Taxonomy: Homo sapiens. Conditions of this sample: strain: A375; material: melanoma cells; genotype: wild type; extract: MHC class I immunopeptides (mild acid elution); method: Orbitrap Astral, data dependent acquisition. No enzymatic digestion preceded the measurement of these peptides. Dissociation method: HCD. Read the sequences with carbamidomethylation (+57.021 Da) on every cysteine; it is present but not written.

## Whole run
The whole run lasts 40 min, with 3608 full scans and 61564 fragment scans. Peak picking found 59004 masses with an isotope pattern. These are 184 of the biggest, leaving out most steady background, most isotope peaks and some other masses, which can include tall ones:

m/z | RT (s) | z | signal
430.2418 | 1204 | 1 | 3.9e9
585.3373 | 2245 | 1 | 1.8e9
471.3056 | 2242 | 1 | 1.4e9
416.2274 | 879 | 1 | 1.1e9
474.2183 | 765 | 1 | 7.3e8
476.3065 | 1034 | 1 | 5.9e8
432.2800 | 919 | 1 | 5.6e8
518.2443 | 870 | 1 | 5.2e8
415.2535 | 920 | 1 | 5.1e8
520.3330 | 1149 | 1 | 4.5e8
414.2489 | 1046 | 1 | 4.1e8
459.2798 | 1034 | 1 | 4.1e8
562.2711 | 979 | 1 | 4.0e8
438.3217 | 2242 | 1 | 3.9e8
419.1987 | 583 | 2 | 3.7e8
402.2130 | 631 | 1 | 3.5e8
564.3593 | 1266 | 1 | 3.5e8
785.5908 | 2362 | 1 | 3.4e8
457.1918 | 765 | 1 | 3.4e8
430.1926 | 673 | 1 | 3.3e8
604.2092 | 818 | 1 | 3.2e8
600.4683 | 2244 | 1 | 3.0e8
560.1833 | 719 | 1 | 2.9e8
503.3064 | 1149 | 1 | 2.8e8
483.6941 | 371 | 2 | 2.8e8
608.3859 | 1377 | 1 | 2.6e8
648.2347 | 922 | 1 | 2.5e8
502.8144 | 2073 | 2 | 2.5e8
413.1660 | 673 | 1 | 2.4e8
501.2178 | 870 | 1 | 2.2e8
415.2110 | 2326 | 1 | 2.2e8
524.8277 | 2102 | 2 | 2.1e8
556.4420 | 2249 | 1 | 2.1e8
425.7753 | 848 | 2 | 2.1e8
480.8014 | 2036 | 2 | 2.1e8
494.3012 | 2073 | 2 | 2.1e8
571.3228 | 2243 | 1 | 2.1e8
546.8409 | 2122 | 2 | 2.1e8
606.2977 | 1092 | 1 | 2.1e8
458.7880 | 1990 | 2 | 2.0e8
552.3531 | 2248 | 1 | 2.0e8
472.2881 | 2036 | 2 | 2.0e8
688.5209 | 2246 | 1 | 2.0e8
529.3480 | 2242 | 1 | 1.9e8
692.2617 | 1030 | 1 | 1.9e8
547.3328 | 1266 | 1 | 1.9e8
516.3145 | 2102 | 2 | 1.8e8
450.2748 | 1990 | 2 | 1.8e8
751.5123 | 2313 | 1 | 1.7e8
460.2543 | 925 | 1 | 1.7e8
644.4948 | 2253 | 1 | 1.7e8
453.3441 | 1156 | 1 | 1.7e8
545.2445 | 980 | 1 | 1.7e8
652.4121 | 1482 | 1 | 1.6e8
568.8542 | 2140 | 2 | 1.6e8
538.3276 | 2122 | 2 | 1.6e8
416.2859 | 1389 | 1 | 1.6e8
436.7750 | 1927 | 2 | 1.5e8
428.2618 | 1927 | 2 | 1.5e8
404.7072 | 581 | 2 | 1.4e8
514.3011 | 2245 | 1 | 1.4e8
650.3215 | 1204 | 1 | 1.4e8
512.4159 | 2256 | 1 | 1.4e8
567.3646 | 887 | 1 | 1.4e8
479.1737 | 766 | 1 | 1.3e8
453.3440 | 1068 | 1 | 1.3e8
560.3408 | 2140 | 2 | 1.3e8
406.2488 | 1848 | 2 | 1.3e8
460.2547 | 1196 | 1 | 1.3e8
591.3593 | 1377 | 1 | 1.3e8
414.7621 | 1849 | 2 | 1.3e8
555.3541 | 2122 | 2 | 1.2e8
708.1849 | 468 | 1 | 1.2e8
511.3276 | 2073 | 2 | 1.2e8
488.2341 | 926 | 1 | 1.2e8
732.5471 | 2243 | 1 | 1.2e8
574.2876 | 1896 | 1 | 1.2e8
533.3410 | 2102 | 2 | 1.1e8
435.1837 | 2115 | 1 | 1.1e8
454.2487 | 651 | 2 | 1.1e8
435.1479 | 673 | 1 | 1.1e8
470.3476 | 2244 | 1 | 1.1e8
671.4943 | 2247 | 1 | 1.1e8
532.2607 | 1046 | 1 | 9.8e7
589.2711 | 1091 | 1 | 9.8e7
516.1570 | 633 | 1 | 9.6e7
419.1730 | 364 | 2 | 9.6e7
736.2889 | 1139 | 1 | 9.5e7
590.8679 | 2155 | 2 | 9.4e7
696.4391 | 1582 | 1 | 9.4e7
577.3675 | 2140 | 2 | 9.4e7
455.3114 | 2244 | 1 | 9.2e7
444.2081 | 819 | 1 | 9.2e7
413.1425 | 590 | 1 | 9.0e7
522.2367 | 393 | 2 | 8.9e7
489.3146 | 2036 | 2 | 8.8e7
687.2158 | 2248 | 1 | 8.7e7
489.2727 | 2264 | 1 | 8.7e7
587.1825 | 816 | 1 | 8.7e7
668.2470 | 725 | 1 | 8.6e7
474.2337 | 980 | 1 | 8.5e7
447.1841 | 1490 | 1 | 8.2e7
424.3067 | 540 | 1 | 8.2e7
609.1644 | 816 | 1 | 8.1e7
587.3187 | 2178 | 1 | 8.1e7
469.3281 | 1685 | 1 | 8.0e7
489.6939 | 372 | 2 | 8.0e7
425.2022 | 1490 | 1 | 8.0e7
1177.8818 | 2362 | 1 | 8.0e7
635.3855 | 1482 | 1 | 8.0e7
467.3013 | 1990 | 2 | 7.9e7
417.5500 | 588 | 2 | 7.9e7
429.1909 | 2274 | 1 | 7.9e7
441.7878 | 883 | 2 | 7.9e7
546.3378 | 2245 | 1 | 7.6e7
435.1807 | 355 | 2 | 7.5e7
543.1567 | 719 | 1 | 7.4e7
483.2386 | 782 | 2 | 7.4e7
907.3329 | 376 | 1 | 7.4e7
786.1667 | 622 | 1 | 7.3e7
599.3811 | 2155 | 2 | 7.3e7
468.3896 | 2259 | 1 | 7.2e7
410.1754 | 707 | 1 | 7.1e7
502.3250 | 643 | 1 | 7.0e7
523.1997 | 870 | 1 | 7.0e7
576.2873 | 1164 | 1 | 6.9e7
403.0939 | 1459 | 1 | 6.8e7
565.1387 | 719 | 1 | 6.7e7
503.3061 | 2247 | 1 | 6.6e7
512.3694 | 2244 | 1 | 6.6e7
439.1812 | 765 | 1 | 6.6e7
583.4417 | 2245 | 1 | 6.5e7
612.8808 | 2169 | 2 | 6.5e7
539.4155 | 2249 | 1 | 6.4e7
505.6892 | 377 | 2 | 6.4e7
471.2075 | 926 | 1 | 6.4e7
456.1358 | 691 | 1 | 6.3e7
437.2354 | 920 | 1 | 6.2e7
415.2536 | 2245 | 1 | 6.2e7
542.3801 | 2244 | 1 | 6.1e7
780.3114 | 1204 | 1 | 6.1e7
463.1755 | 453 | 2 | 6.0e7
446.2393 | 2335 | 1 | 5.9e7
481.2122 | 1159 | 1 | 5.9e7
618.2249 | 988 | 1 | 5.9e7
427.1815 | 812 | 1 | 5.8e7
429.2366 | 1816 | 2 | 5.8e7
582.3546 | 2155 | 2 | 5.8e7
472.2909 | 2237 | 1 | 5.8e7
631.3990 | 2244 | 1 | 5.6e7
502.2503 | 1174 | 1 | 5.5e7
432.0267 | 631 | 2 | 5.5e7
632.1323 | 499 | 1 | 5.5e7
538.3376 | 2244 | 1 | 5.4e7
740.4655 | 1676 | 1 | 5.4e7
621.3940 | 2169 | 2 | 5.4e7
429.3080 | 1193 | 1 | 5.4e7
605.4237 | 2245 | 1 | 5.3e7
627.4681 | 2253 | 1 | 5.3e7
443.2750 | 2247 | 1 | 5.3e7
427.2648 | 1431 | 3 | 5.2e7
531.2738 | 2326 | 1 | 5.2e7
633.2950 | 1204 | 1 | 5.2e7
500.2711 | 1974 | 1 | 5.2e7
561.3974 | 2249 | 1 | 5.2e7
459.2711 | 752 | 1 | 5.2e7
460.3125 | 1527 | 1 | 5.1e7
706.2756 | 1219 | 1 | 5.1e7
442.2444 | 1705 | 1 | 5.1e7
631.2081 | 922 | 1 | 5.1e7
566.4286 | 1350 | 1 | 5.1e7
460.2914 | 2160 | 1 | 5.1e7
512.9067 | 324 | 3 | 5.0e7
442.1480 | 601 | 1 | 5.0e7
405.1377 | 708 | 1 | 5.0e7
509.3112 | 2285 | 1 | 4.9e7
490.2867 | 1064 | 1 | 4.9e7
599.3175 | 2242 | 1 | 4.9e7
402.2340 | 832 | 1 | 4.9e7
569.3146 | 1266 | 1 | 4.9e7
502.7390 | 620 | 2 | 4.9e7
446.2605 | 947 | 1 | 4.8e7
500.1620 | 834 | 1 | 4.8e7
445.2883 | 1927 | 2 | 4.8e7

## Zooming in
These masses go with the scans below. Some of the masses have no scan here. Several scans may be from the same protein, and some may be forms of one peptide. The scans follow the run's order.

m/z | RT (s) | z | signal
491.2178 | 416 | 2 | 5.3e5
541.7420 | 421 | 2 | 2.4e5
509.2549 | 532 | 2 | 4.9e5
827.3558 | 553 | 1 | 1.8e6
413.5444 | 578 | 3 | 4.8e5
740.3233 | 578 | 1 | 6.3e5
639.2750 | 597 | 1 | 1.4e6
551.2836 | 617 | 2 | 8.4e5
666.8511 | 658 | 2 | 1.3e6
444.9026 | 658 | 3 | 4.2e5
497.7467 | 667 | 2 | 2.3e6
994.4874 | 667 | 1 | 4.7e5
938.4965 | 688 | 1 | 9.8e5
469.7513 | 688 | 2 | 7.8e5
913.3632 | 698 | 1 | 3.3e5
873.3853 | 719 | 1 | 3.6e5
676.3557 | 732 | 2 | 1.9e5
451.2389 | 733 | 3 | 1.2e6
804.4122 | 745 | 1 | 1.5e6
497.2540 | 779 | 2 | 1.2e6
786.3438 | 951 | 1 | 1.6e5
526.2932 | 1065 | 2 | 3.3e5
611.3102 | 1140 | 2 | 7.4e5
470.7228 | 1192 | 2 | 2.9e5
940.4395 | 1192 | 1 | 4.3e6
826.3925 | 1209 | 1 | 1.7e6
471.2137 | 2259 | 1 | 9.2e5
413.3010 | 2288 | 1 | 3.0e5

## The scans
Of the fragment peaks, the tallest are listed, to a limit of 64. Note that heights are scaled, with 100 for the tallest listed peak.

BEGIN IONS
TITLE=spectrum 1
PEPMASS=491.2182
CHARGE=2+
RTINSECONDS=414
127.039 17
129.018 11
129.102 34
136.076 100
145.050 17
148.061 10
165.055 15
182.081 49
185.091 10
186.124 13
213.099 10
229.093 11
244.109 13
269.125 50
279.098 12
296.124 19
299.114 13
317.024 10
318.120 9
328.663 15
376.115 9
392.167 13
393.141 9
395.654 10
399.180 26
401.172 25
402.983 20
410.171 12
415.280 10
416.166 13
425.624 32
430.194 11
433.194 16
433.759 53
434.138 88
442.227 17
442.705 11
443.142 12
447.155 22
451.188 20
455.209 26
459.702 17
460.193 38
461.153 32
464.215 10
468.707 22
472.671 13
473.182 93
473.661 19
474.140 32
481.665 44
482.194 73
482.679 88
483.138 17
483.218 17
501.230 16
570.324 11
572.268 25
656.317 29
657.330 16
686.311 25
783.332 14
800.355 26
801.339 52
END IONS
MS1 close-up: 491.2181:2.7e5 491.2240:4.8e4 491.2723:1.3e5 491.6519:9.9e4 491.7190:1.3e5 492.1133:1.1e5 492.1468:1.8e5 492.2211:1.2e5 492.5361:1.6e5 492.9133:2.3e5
Best match: GKEDAANNY [99%]
Source protein: Tubulin alpha-1A chain (TUBA1A, Q71U36) (or a close relative)
Interpreted peaks:
  136.076 imm(Y)
  182.081 y1
  186.124 b2
  279.098 y2-NH3
  296.124 y2
  392.167 b8-NH3++
  393.141 y3-NH3
  410.171 y3
  430.194 b4
  483.218 b5-H2O
  501.230 b5
  572.268 b6
  686.311 b7
  783.332 b8-NH3
  800.355 b8

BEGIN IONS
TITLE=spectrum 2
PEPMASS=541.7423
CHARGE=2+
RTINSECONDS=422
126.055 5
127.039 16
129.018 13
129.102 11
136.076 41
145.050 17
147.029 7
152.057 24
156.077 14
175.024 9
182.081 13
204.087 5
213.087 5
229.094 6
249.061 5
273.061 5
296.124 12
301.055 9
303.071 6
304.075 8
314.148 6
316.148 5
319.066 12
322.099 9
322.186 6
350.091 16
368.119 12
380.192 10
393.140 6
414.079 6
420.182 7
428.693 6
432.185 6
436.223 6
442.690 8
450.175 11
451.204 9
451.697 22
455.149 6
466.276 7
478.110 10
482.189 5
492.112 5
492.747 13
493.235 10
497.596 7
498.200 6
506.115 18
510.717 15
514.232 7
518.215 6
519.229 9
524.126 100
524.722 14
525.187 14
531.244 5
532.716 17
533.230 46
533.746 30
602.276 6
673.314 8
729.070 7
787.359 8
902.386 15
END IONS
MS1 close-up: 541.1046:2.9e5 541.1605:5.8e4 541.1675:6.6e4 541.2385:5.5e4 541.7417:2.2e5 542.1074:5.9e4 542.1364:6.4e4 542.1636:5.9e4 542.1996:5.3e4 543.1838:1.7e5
Relative to scan 1, the neutral mass is about 101.05 Da heavier. Shared peaks include scan 1's y1 and y2. Shifted by that mass: that scan's b4 to 531.244 (b5 here), b5 to 602.276 (b6 here), b6 to 673.314 (b7 here), b7 to 787.359 (b8 here).
Best match: TGKEDAANNY [99%]
Source protein: Tubulin alpha-1A chain (TUBA1A, Q71U36) (or a close relative)
Interpreted peaks:
  136.076 imm(Y)
  182.081 y1
  296.124 y2
  393.140 y3-NH3
  442.690 b9-NH3++
  451.204 b9++
  531.244 b5
  533.230 precursor-NH3++
  602.276 b6
  673.314 b7
  787.359 b8

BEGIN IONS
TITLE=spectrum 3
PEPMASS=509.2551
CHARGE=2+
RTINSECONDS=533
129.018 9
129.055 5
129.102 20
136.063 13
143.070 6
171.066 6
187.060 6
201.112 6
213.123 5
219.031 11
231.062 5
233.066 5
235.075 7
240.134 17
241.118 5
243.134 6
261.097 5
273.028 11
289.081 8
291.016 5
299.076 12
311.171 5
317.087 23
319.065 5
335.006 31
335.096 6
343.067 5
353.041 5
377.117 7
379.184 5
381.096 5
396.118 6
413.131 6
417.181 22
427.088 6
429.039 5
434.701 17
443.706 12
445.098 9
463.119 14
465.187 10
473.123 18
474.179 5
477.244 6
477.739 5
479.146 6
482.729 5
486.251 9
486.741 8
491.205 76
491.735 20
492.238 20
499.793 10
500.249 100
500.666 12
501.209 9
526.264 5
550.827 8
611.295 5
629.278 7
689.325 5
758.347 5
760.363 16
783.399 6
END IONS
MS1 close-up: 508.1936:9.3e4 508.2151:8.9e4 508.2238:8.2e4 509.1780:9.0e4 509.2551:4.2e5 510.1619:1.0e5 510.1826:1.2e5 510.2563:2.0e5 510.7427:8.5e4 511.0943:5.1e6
Best match: EKAYHEQL [99%]
Source protein: Tubulin alpha-1A chain (TUBA1A, Q71U36) (or a close relative)
Interpreted peaks:
  240.134 b2-H2O
  241.118 b2-NH3
  243.134 y2-NH3
  311.171 b3-H2O
  434.701 b7-H2O++
  443.706 b7++
  500.249 precursor-H2O++
  501.209 internal AYHE
  526.264 y4
  611.295 b5-H2O
  689.325 y5
  758.347 b6
  760.363 y6

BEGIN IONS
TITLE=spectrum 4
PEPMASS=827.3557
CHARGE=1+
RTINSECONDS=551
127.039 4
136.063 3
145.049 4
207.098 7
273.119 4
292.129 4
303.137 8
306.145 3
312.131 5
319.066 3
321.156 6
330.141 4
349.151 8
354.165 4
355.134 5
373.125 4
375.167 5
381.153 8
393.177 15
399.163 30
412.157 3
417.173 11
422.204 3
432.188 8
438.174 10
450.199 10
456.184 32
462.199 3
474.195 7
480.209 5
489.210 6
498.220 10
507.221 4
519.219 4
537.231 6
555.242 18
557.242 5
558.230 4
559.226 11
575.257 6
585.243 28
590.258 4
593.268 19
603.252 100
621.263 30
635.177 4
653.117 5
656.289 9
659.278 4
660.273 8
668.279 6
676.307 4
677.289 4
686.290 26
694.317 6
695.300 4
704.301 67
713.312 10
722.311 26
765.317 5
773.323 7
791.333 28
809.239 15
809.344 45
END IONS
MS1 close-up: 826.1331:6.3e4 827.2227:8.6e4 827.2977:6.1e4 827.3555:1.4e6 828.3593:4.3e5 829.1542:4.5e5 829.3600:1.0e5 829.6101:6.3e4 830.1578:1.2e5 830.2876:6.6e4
Best match: GGGTGSGFTS [99%]
Source protein: Tubulin alpha-1A chain (TUBA1A, Q71U36) (or a close relative)
Interpreted peaks:
  207.098 y2
  273.119 b4
  292.129 internal SGF
  306.145 internal GFT
  312.131 b5-H2O
  330.141 b5
  349.151 internal GSGF
  354.165 y3
  393.177 y4-H2O
  399.163 b6-H2O
  417.173 b6
  456.184 b7-H2O
  474.195 b7
  480.209 y5-H2O
  498.220 y5
  537.231 y6-H2O
  555.242 y6
  593.268 a8
  603.252 b8-H2O
  621.263 b8
  656.289 y7
  694.317 a9
  695.300 y8-H2O
  704.301 b9-H2O
  713.312 y8
  722.311 b9
  809.344 precursor-H2O

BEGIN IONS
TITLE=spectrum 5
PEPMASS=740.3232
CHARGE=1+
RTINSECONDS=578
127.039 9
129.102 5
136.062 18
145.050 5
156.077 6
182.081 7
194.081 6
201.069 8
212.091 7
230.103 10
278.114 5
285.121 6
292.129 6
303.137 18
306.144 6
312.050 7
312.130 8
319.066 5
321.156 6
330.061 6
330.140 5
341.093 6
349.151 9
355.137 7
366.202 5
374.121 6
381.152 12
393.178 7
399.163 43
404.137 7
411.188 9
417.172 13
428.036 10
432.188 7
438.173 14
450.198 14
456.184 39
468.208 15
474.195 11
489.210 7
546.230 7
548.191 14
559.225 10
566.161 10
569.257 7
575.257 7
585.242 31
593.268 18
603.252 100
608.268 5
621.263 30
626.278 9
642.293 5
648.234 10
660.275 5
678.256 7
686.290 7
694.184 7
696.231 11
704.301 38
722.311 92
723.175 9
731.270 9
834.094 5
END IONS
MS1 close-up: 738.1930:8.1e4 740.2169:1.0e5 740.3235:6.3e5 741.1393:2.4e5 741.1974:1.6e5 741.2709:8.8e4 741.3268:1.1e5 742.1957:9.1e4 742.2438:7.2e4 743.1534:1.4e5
Relative to scan 4, this peptide measures about 87.03 Da lighter. The peaks in common include scan 4's b5, b6, b7 and b8. Moved by the same mass: scan 4's y5 to 411.188 (y4 here), y6 to 468.208 (y5 here), y7 to 569.257 (y6 here), y8 to 626.278 (y7 here).
Best match: GGGTGSGFT [99%]
Source protein: Tubulin alpha-1A chain (TUBA1A, Q71U36) (or a close relative)
Interpreted peaks:
  292.129 internal SGF
  306.144 y3-H2O
  312.130 b5-H2O
  330.140 b5
  349.151 internal GSGF
  393.178 y4-H2O
  399.163 b6-H2O
  411.188 y4
  417.172 b6
  450.198 y5-H2O
  456.184 b7-H2O
  468.208 y5
  474.195 b7
  569.257 y6
  593.268 a8
  603.252 b8-H2O
  608.268 y7-H2O
  621.263 b8
  626.278 y7
  722.311 precursor-H2O

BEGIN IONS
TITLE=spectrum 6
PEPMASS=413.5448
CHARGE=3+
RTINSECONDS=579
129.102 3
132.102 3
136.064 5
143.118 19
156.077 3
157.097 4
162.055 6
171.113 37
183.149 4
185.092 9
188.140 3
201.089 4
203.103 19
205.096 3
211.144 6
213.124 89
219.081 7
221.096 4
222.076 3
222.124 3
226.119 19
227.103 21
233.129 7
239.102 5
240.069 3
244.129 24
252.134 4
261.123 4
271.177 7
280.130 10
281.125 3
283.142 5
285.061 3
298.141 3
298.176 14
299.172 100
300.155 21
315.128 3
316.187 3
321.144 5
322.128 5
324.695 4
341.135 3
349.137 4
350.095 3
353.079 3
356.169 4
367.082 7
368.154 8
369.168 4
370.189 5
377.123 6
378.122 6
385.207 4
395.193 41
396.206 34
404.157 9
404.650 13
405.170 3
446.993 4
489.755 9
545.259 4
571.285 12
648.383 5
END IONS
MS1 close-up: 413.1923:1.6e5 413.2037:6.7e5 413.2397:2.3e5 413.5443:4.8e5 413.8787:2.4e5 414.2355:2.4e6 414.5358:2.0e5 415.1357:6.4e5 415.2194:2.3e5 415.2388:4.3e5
Best match: PYDQSPGPKHL [90%]
Source protein: Growth hormone-inducible transmembrane protein (GHITM, Q9H3K2)
Interpreted peaks:
  132.102 y1
  233.129 a2
  261.123 b2
  324.695 y6++
  489.755 y9++
  545.259 b10-H2O++
  571.285 y10++
  648.383 y6

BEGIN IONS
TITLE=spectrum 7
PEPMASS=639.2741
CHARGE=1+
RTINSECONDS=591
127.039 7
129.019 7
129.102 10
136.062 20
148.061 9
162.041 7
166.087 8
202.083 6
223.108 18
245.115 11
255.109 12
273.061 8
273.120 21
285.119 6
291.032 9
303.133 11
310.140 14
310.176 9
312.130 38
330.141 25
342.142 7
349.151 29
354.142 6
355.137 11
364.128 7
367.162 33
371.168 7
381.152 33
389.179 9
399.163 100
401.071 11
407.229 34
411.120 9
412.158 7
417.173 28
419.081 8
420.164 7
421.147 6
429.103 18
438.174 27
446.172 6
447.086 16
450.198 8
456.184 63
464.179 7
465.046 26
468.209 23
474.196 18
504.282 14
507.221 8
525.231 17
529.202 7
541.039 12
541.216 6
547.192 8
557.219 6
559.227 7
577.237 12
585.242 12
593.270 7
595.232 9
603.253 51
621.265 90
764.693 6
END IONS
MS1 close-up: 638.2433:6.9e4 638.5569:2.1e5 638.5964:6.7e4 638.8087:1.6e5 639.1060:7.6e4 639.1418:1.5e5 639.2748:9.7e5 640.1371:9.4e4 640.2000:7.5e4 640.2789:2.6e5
Against scan 5, the neutral mass is about 101.05 Da lighter. Shared peaks include scan 5's b5, b6 and b7. Shifted by that mass: that scan's y4 to 310.140 (y3 here), y5 to 367.162 (y4 here), y6 to 468.209 (y5 here), y7 to 525.231 (y6 here).
Best match: GGGTGSGF [99%]
Source protein: Tubulin alpha-1A chain (TUBA1A, Q71U36) (or a close relative)
Interpreted peaks:
  166.087 y1
  202.083 internal GSG
  223.108 y2
  255.109 b4-H2O
  273.120 b4
  303.133 internal GTGS
  310.140 y3
  312.130 b5-H2O
  330.141 b5
  349.151 y4-H2O
  367.162 y4
  389.179 a6
  399.163 b6-H2O
  417.173 b6
  450.198 y5-H2O
  456.184 b7-H2O
  468.209 y5
  474.196 b7
  507.221 y6-H2O
  525.231 y6
  621.265 precursor-H2O

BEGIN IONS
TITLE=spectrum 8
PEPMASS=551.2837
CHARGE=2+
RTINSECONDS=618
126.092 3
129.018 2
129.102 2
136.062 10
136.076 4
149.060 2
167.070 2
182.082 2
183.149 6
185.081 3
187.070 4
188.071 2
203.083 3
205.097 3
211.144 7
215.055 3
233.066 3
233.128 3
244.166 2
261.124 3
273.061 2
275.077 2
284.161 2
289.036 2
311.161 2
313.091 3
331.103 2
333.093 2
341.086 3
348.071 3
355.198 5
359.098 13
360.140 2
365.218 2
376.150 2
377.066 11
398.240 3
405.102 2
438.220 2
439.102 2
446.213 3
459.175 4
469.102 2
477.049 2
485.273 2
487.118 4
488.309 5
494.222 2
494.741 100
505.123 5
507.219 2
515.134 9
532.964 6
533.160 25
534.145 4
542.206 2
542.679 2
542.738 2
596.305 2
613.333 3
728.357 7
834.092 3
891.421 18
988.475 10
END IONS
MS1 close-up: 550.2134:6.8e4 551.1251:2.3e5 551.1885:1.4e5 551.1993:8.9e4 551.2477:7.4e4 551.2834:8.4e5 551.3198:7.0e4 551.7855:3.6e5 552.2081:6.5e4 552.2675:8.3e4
Best match: IPYDQSPGPK [99%]
Source protein: Growth hormone-inducible transmembrane protein (GHITM, Q9H3K2)
Interpreted peaks:
  129.102 y1-H2O
  136.076 imm(Y)
  183.149 a2
  211.144 b2
  233.128 internal PY-CO
  244.166 y2
  261.124 internal PY
  284.161 y3-NH3
  376.150 internal PYD
  398.240 y4
  446.213 y8++
  485.273 y5
  494.741 y9++
  596.305 y6-NH3
  613.333 y6
  728.357 y7
  891.421 y8
  988.475 y9

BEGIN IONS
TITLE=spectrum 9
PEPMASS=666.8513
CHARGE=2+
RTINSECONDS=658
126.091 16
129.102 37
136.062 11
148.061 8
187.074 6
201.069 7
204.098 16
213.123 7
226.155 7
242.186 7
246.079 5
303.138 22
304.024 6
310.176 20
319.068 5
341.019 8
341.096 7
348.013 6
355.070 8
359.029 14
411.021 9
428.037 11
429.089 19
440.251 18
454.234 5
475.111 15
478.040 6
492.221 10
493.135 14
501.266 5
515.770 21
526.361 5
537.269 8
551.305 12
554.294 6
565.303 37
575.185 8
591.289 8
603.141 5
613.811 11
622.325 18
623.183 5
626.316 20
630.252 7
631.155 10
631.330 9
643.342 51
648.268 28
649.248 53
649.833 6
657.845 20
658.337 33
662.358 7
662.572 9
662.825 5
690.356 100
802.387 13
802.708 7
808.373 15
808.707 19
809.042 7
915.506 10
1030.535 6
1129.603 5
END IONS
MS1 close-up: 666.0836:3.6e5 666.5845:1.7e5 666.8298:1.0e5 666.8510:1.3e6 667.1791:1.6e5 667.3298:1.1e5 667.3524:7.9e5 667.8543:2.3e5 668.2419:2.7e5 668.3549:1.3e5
Best match: YRGDVVPKDVNA [99%]
Source protein: Tubulin alpha-1A chain (TUBA1A, Q71U36) (or a close relative)
Interpreted peaks:
  187.074 y2-NH3
  204.098 y2
  226.155 internal PK
  440.251 internal VPKD
  492.221 b4
  515.770 b9++
  554.294 internal PKDVN
  565.303 b10++
  591.289 b5
  613.811 b11-NH3++
  622.325 b11++
  626.316 y6-NH3
  643.342 y6
  657.845 precursor-H2O++
  658.337 precursor-NH3++
  662.358 a6
  690.356 b6
  915.506 b8
  1030.535 b9
  1129.603 b10

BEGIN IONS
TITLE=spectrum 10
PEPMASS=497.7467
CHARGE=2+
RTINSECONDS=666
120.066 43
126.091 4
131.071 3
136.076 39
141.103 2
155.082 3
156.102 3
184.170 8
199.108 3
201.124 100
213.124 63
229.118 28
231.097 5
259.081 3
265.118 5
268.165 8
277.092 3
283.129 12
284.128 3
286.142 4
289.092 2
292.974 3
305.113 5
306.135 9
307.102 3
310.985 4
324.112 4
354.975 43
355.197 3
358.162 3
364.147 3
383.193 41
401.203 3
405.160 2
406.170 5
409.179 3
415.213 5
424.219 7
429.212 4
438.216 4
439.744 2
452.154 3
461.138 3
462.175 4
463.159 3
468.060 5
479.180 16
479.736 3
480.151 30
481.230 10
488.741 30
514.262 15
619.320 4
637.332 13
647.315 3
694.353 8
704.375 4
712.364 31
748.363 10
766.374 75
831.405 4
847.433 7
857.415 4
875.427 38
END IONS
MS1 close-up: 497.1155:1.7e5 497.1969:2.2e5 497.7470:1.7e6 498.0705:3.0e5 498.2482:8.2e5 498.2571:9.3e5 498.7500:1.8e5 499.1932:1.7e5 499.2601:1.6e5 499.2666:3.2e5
Best match: DIERPTYT [99%]
Source protein: Tubulin alpha-1A chain (TUBA1A, Q71U36) (or a close relative)
Interpreted peaks:
  120.066 y1
  136.076 imm(Y)
  199.108 internal PT
  201.124 a2
  229.118 b2
  265.118 y2-H2O
  283.129 y2
  358.162 b3
  429.212 b7-H2O++
  438.216 b7++
  481.230 y4
  488.741 precursor-H2O++
  514.262 b4
  619.320 y5-H2O
  637.332 y5
  694.353 b6-H2O
  712.364 b6
  748.363 y6-H2O
  766.374 y6
  847.433 a7
  857.415 b7-H2O
  875.427 b7

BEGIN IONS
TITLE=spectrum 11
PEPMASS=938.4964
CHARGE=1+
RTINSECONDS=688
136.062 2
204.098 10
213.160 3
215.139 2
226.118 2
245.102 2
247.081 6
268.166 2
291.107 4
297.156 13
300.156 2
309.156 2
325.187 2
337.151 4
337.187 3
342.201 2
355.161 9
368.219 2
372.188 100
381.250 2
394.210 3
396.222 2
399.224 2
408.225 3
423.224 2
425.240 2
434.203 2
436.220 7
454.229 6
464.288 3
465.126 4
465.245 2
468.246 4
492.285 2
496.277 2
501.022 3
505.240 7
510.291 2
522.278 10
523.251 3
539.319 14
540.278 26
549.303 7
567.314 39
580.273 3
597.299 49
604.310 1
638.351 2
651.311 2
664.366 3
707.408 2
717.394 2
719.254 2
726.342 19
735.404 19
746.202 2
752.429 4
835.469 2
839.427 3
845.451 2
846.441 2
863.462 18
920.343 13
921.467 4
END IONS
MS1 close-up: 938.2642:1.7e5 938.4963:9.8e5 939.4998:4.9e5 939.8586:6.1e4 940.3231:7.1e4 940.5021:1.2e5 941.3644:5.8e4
Best match: VLEGPAPAQG [99%]
Source protein: Apolipoprotein C-I (APOC1, P02654)
Interpreted peaks:
  204.098 y2
  213.160 b2
  226.118 internal GPA
  297.156 internal PAQ
  300.156 internal LEG
  337.187 internal PAPA
  342.201 b3
  355.161 internal EGPA
  372.188 y4
  399.224 b4
  465.245 internal PAPAQ
  496.277 b5
  523.251 y6-NH3
  539.319 a6
  540.278 y6
  549.303 b6-H2O
  567.314 b6
  580.273 y7-NH3
  597.299 y7
  664.366 b7
  707.408 a8
  717.394 b8-H2O
  726.342 y8
  735.404 b8
  835.469 a9
  839.427 y9
  845.451 b9-H2O
  846.441 b9-NH3
  863.462 b9
  921.467 precursor-NH3

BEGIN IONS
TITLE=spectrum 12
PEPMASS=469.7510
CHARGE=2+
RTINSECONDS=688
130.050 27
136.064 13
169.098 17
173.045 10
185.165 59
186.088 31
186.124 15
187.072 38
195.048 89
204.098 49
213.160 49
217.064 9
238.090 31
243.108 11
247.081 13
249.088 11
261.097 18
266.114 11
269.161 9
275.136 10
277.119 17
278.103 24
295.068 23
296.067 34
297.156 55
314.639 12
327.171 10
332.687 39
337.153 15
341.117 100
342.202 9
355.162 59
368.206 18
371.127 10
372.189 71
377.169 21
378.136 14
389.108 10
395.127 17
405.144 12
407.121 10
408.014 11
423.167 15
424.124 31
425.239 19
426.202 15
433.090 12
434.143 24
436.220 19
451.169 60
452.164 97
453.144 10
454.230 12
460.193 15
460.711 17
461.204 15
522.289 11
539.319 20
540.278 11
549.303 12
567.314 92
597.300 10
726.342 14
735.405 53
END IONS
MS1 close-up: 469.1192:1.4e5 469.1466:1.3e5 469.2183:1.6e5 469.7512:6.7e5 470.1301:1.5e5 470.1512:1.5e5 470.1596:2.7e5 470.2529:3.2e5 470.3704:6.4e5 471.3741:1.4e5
The same neutral mass as scan 11, at another charge and at about the same time. The peaks in common include that scan's b3, b6, b8, y2, y4, y6, y7 and y8.
Best match: VLEGPAPAQG [99%]
Source protein: Apolipoprotein C-I (APOC1, P02654)
Interpreted peaks:
  185.165 a2
  186.088 y2-H2O
  187.072 y2-NH3
  204.098 y2
  213.160 b2
  275.136 y3
  297.156 internal PAQ
  342.202 b3
  355.162 y4-NH3
  372.189 y4
  426.202 y5-NH3
  539.319 a6
  540.278 y6
  549.303 b6-H2O
  567.314 b6
  597.300 y7
  726.342 y8
  735.405 b8

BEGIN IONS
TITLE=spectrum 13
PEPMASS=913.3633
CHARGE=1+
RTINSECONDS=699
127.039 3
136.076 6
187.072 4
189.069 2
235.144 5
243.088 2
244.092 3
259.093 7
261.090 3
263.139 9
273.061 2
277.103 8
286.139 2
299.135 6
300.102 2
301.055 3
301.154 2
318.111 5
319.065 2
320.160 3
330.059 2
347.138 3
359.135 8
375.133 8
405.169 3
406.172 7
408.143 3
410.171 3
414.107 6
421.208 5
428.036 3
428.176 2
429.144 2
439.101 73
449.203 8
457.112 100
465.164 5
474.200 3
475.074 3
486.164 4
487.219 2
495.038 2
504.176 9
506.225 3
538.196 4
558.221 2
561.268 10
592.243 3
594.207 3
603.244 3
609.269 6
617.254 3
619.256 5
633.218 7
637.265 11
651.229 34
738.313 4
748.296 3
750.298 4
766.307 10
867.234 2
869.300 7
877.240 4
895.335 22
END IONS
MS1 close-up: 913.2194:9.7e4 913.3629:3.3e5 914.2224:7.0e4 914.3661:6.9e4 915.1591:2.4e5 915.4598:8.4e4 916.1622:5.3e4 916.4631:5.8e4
Best match: YVGEGMEE [99%]
Source protein: Tubulin alpha-1A chain (TUBA1A, Q71U36) (or a close relative)
Interpreted peaks:
  136.076 imm(Y)
  235.144 a2
  244.092 internal GEG
  259.093 y2-H2O
  263.139 b2
  277.103 y2
  286.139 internal VGE
  300.102 internal EGM-H2O
  318.111 internal EGM
  320.160 b3
  375.133 internal GEGM
  408.143 y3
  421.208 a4
  449.203 b4
  465.164 y4
  506.225 b5
  594.207 y5
  609.269 a6
  619.256 b6-H2O
  633.218 y6-H2O
  637.265 b6
  651.229 y6
  738.313 a7
  748.296 b7-H2O
  750.298 y7
  766.307 b7

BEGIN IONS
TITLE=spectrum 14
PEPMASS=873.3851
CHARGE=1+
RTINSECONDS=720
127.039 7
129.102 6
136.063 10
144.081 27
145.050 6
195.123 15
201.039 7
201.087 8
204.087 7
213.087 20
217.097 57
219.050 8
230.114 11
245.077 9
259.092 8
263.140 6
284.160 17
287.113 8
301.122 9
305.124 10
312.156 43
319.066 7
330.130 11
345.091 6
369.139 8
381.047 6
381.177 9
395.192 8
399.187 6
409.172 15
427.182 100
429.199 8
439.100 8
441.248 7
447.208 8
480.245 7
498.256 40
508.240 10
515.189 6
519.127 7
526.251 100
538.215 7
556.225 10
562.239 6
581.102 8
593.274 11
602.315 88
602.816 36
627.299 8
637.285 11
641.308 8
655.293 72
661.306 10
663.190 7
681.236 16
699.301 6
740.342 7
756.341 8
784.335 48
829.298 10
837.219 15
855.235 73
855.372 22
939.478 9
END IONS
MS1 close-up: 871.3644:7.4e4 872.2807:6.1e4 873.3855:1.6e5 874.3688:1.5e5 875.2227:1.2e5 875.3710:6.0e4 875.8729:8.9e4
Best match: PDVDVEEA [99%]
Source protein: Kinesin-like protein KIF11 (KIF11, P52732)
Interpreted peaks:
  201.087 y2-H2O
  213.087 b2
  259.092 internal EE
  284.160 a3
  312.156 b3
  330.130 y3-H2O
  399.187 a4
  409.172 b4-H2O
  427.182 b4
  429.199 y4-H2O
  447.208 y4
  498.256 a5
  508.240 b5-H2O
  526.251 b5
  562.239 y5
  627.299 a6
  637.285 b6-H2O
  655.293 b6
  661.306 y6
  756.341 a7
  784.335 b7
  855.372 precursor-H2O

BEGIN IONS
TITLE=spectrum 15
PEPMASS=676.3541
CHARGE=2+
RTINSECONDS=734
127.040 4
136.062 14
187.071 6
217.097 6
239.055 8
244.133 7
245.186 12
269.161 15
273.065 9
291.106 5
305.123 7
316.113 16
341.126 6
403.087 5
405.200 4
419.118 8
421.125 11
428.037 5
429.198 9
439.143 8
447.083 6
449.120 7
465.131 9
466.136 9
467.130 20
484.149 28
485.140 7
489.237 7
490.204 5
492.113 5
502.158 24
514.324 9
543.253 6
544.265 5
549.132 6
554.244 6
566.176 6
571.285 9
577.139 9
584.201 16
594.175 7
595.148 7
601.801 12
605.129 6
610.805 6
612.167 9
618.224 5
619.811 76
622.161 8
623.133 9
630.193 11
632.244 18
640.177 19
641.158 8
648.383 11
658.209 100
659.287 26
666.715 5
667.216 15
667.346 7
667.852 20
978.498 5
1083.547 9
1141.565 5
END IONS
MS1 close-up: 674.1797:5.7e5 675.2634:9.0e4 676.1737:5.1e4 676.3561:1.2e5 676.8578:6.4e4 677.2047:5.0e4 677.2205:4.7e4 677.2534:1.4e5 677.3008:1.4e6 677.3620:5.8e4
Compared with scan 8, this peptide measures about 250.14 Da heavier. Moved by the same mass, divided by the ion's charge: scan 8's y4 to 648.383 (y6 here), y7 to 978.498 (y9 here), y8 to 1141.565 (y10 here), y8++ to 571.285 (y10++ here), y9++ to 619.811 (y11++ here).
Best match: IPYDQSPGPKHL [99%]
Source protein: Growth hormone-inducible transmembrane protein (GHITM, Q9H3K2)
Interpreted peaks:
  269.161 y2
  489.237 b4
  571.285 y10++
  601.801 b11-H2O++
  610.805 b11++
  619.811 y11++
  648.383 y6
  667.346 precursor-H2O++
  978.498 y9
  1083.547 b10
  1141.565 y10

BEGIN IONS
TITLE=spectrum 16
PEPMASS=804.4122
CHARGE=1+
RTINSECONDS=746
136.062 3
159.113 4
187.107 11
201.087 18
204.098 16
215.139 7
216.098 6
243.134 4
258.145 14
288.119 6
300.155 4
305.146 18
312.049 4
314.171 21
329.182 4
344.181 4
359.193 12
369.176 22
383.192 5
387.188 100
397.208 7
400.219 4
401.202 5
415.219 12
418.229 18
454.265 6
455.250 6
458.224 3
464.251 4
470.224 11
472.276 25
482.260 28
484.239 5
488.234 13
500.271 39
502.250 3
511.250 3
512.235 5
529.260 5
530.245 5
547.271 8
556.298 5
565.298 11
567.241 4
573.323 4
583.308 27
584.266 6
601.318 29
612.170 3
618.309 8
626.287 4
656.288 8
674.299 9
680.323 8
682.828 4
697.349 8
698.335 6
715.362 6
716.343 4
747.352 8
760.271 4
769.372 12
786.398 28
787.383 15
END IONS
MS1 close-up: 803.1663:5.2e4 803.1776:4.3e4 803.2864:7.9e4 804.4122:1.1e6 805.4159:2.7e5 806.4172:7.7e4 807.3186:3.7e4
Best match: SVAEITNA [99%]
Source protein: Tubulin alpha-1A chain (TUBA1A, Q71U36) (or a close relative)
Interpreted peaks:
  159.113 a2
  187.107 b2
  201.087 internal AE
  204.098 y2
  215.139 internal IT
  216.098 internal TN
  243.134 internal EI
  258.145 b3
  300.155 internal VAE
  305.146 y3
  314.171 internal AEI
  329.182 internal ITN
  344.181 internal EIT
  359.193 a4
  369.176 b4-H2O
  387.188 b4
  400.219 y4-H2O
  401.202 y4-NH3
  415.219 internal AEIT
  418.229 y4
  458.224 internal EITN
  472.276 a5
  482.260 b5-H2O
  500.271 b5
  529.260 y5-H2O
  530.245 y5-NH3
  547.271 y5
  573.323 a6
  583.308 b6-H2O
  601.318 b6
  618.309 y6
  697.349 b7-H2O
  698.335 b7-NH3
  715.362 b7
  786.398 precursor-H2O
  787.383 precursor-NH3

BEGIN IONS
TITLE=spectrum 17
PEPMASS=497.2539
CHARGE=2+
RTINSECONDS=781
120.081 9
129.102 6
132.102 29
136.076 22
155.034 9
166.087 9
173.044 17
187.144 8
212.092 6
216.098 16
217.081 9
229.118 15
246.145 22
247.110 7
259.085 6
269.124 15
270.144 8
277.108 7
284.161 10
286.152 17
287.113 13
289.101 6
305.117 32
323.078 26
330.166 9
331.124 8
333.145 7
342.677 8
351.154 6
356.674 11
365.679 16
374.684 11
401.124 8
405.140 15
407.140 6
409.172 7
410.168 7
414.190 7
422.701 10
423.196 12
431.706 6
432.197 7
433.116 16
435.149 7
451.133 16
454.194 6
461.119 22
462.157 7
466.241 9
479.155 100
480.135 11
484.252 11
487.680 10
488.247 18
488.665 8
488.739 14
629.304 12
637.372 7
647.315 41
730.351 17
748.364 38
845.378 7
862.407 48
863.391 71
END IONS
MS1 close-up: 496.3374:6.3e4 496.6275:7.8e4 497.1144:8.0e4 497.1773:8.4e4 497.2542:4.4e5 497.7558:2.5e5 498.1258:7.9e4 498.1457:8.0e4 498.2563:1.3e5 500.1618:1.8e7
Best match: ERPTYTNL [98%]
Source protein: Tubulin alpha-1A chain (TUBA1A, Q71U36) (or a close relative)
Interpreted peaks:
  132.102 y1
  136.076 imm(Y)
  216.098 internal TN
  229.118 y2-NH3
  246.145 y2
  269.124 b2-NH3
  286.152 b2
  330.166 y3-NH3
  365.679 b6-H2O++
  374.684 b6++
  422.701 b7-H2O++
  423.196 b7-NH3++
  431.706 b7++
  466.241 b4-H2O
  484.252 b4
  488.247 precursor-H2O++
  488.739 precursor-NH3++
  629.304 b5-H2O
  647.315 b5
  730.351 b6-H2O
  748.364 b6
  845.378 b7-NH3
  862.407 b7

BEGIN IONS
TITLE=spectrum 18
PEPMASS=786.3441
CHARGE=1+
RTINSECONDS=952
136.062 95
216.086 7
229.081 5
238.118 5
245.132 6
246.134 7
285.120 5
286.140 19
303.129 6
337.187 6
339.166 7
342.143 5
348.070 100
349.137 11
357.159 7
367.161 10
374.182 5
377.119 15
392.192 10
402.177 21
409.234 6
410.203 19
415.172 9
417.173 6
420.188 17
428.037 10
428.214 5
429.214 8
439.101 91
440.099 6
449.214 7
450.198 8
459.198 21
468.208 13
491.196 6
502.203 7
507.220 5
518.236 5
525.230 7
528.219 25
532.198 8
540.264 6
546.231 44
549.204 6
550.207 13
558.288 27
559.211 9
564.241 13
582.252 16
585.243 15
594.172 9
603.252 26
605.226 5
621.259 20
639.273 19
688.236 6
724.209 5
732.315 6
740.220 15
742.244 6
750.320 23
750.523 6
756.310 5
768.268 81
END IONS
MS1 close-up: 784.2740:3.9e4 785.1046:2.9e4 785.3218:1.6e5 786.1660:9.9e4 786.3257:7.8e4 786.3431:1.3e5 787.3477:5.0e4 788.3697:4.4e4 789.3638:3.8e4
Compared with scan 7, the neutral mass is about 147.07 Da heavier. Shared peaks include that scan's y4, y5 and y6. Shifted by that mass: that scan's b4 to 420.188 (b5 here), b6 to 564.241 (b7 here), b7 to 621.259 (b8 here).
Best match: FGGGTGSGF [99%]
Source protein: Tubulin alpha-1A chain (TUBA1A, Q71U36) (or a close relative)
Interpreted peaks:
  303.129 internal GTGS
  367.161 y4
  392.192 a5
  402.177 b5-H2O
  420.188 b5
  450.198 y5-H2O
  459.198 b6-H2O
  468.208 y5
  507.220 y6-H2O
  525.230 y6
  546.231 b7-H2O
  564.241 b7
  582.252 y7
  603.252 b8-H2O
  621.259 b8
  639.273 y8

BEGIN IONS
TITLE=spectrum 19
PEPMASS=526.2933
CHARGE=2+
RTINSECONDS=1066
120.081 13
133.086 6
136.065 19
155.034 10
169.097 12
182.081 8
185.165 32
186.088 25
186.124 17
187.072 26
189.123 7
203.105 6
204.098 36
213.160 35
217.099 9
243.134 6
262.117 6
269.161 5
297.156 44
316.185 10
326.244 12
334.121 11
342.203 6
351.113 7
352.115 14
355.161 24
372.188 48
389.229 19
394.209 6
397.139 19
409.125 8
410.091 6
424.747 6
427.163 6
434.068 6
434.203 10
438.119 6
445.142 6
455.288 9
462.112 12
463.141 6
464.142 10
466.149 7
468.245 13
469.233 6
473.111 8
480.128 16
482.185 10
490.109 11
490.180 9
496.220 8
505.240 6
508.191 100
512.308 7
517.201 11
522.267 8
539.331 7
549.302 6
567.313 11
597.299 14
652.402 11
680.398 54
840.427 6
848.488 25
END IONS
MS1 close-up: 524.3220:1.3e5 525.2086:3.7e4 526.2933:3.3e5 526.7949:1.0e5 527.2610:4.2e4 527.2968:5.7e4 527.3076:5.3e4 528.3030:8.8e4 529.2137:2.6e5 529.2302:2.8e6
Compared with scan 11, the neutral mass is about 113.08 Da heavier. Recurring here: scan 11's y2, y4 and y7. Shifted by that mass: that scan's b2 to 326.244 (b3 here), b3 to 455.288 (b4 here), b4 to 512.308 (b5 here), b6 to 680.398 (b7 here), b8 to 848.488 (b9 here).
Best match: IVLEGPAPAQG [99%]
Source protein: Apolipoprotein C-I (APOC1, P02654)
Interpreted peaks:
  185.165 a2
  186.088 y2-H2O
  187.072 y2-NH3
  204.098 y2
  213.160 b2
  297.156 internal PAQ
  326.244 b3
  342.203 internal VLE
  355.161 y4-NH3
  372.188 y4
  455.288 b4
  512.308 b5
  597.299 y7
  652.402 a7
  680.398 b7
  848.488 b9

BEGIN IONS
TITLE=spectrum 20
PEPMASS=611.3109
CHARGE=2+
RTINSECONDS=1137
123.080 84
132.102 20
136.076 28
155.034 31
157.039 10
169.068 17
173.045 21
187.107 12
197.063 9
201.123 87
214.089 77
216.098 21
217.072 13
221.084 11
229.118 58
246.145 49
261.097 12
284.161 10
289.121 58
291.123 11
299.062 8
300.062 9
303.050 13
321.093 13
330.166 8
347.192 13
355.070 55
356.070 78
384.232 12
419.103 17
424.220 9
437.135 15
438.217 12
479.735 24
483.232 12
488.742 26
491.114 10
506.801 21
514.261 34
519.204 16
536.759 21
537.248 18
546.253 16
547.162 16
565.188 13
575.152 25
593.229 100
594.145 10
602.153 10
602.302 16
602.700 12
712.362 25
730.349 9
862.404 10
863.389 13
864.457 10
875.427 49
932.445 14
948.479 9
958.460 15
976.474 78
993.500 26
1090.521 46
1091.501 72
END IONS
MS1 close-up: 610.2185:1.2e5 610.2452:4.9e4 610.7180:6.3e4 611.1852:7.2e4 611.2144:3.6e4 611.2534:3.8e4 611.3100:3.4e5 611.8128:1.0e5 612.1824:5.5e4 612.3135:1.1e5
Compared with scan 10, the neutral mass is about 227.13 Da heavier. Shared peaks include scan 10's b2, b4, b6, b7 and b7++. Shifted by that mass: that scan's y1 to 347.192 (y3 here), y5 to 864.457 (y7 here), y6 to 993.500 (y8 here).
Best match: DIERPTYTNL [99%]
Source protein: Tubulin alpha-1A chain (TUBA1A, Q71U36) (or a close relative)
Interpreted peaks:
  132.102 y1
  136.076 imm(Y)
  201.123 a2
  229.118 b2
  246.145 y2
  330.166 a3
  347.192 y3
  424.220 y7-NH3++
  438.217 b7++
  479.735 b8-H2O++
  488.742 b8++
  514.261 b4
  536.759 b9-H2O++
  537.248 b9-NH3++
  602.302 precursor-H2O++
  712.362 b6
  864.457 y7
  875.427 b7
  948.479 a8
  958.460 b8-H2O
  976.474 b8
  993.500 y8
  1090.521 b9

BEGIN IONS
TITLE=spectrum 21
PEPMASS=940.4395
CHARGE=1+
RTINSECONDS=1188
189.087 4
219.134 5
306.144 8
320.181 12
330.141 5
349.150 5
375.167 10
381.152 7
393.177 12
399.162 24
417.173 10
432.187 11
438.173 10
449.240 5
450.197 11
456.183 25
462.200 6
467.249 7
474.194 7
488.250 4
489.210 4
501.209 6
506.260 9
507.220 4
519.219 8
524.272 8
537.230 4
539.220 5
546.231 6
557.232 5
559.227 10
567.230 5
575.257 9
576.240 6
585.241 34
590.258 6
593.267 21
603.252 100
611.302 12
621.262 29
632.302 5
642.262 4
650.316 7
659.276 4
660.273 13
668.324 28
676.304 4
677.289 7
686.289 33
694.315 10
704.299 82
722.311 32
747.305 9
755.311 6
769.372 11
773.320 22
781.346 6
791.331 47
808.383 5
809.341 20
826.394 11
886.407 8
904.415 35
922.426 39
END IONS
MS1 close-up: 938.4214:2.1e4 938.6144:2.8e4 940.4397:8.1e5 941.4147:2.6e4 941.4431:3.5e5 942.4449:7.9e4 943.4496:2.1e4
Relative to scan 4, this peptide measures about 113.08 Da heavier. Recurring here: that scan's b5, b6, b7, b8 and b9. Shifted by that mass: scan 4's y2 to 320.181 (y3 here), y3 to 467.249 (y4 here), y5 to 611.302 (y6 here), y6 to 668.324 (y7 here), y7 to 769.372 (y8 here).
Best match: GGGTGSGFTSL [99%]
Source protein: Tubulin alpha-1A chain (TUBA1A, Q71U36) (or a close relative)
Interpreted peaks:
  189.087 internal TS
  219.134 y2
  306.144 internal GFT
  320.181 y3
  330.141 b5
  349.150 internal GSGF
  393.177 internal SGFT
  399.162 b6-H2O
  417.173 b6
  449.240 y4-H2O
  456.183 b7-H2O
  467.249 y4
  474.194 b7
  506.260 y5-H2O
  524.272 y5
  593.267 a8
  603.252 b8-H2O
  611.302 y6
  621.262 b8
  650.316 y7-H2O
  668.324 y7
  694.315 a9
  704.299 b9-H2O
  722.311 b9
  769.372 y8
  781.346 a10
  791.331 b10-H2O
  808.383 y9-H2O
  809.341 b10
  826.394 y9
  922.426 precursor-H2O

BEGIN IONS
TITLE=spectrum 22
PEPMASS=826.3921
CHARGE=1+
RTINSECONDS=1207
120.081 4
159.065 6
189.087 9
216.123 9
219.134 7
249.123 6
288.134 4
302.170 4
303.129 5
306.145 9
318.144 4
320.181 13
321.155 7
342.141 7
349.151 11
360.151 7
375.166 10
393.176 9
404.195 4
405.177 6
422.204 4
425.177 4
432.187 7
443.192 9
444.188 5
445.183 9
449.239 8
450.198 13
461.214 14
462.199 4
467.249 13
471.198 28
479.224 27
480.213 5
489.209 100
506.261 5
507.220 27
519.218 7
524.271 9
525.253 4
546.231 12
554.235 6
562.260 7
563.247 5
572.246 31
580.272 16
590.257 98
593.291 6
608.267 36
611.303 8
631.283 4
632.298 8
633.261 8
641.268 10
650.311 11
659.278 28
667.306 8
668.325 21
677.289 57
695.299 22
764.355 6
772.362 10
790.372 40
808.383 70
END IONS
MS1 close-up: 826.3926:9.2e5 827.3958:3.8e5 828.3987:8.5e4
Compared with scan 21, the neutral mass is about 114.05 Da lighter. The peaks in common include scan 21's y2, y3, y4, y5, y6 and y7. Moved by the same mass: that scan's b6 to 303.129 (b4 here), b7 to 360.151 (b5 here), b8 to 507.220 (b6 here), b9 to 608.267 (b7 here), b10 to 695.299 (b8 here).
Best match: GTGSGFTSL [98%]
Source protein: Tubulin alpha-1A chain (TUBA1A, Q71U36) (or a close relative)
Interpreted peaks:
  120.081 imm(F)
  189.087 internal TS
  219.134 y2
  249.123 internal FT
  288.134 internal GFT-H2O
  302.170 y3-H2O
  303.129 b4
  306.145 internal GFT
  320.181 y3
  342.141 b5-H2O
  349.151 internal GSGF
  360.151 b5
  393.176 internal SGFT
  449.239 y4-H2O
  467.249 y4
  479.224 a6
  489.209 b6-H2O
  506.261 y5-H2O
  507.220 b6
  524.271 y5
  580.272 a7
  590.257 b7-H2O
  593.291 y6-H2O
  608.267 b7
  611.303 y6
  650.311 y7-H2O
  667.306 a8
  668.325 y7
  677.289 b8-H2O
  695.299 b8
  808.383 precursor-H2O

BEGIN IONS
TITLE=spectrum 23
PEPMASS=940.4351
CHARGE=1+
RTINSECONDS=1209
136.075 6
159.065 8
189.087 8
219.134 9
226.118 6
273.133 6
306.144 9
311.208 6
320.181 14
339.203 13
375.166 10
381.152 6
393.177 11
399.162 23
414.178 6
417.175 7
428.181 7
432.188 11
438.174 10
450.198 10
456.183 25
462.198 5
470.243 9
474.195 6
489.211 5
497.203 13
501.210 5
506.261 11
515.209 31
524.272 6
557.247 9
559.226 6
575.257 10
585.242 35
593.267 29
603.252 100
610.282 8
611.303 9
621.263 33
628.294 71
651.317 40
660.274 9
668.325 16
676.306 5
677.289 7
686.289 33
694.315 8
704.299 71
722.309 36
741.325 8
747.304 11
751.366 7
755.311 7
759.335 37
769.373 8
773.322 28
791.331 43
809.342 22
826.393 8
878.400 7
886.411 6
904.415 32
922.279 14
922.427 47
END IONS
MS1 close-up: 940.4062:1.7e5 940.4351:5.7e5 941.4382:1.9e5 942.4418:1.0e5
Same precursor as scan 21 and at about the same time. The peaks in common include that scan's b10, y2, y3, y5, y6, y7, y8 and y9.
Best match: GGGTGSGFTSL [99%]
Source protein: Tubulin alpha-1A chain (TUBA1A, Q71U36) (or a close relative)
Interpreted peaks:
  189.087 internal TS
  219.134 y2
  306.144 internal GFT
  320.181 y3
  393.177 internal SGFT
  399.162 b6-H2O
  417.175 b6
  456.183 b7-H2O
  474.195 b7
  506.261 y5-H2O
  524.272 y5
  593.267 a8
  603.252 b8-H2O
  611.303 y6
  621.263 b8
  668.325 y7
  694.315 a9
  704.299 b9-H2O
  722.309 b9
  751.366 y8-H2O
  769.373 y8
  791.331 b10-H2O
  809.342 b10
  826.393 y9
  922.427 precursor-H2O

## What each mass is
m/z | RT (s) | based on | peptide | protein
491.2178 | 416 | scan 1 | GKEDAANNY | TUBA1A (or a close relative)
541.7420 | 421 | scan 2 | TGKEDAANNY | TUBA1A (or a close relative)
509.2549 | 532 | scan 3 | EKAYHEQL | TUBA1A (or a close relative)
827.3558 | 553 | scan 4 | GGGTGSGFTS | TUBA1A (or a close relative)
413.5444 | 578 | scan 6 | PYDQSPGPKHL | GHITM
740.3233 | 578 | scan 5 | GGGTGSGFT | TUBA1A (or a close relative)
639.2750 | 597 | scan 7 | GGGTGSGF | TUBA1A (or a close relative)
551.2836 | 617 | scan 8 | IPYDQSPGPK | GHITM
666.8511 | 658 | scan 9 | YRGDVVPKDVNA | TUBA1A (or a close relative)
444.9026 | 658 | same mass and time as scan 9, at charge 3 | YRGDVVPKDVNA | TUBA1A (or a close relative)
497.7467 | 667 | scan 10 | DIERPTYT | TUBA1A (or a close relative)
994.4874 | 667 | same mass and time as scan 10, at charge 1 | DIERPTYT | TUBA1A (or a close relative)
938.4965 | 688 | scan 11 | VLEGPAPAQG | APOC1
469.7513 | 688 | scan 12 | VLEGPAPAQG | APOC1
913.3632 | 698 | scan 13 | YVGEGMEE | TUBA1A (or a close relative)
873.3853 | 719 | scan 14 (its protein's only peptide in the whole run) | PDVDVEEA | KIF11 (rests on one peptide)
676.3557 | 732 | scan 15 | IPYDQSPGPKHL | GHITM
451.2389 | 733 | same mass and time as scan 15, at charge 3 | IPYDQSPGPKHL | GHITM
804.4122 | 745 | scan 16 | SVAEITNA | TUBA1A (or a close relative)
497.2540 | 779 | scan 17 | ERPTYTNL | TUBA1A (or a close relative)
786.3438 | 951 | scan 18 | FGGGTGSGF | TUBA1A (or a close relative)
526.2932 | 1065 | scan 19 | IVLEGPAPAQG | APOC1
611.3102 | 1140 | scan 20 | DIERPTYTNL | TUBA1A (or a close relative)
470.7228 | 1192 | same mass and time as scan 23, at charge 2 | GGGTGSGFTSL | TUBA1A (or a close relative)
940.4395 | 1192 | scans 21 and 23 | GGGTGSGFTSL | TUBA1A (or a close relative)
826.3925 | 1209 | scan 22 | GTGSGFTSL | TUBA1A (or a close relative)
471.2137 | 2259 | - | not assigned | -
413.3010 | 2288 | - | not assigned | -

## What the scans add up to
- Scans 1, 2, 3, 4, 5, 7, 9, 10, 13, 16, 17, 18, 20, 21, 22 and 23: 15 peptides of Tubulin alpha-1A chain (TUBA1A, Q71U36). These scans cover residues 94-103, 141-152, 218-227, 279-294, 319-330 and 408-415 of its 451 residues. Each could also come from a close relative.
- Scans 6, 8 and 15: 3 peptides of Growth hormone-inducible transmembrane protein (GHITM, Q9H3K2). These scans cover residues 180-191 of its 345 residues.
- Scans 11, 12 and 19: 2 peptides of Apolipoprotein C-I (APOC1, P02654). These scans cover residues 16-26 of its 83 residues.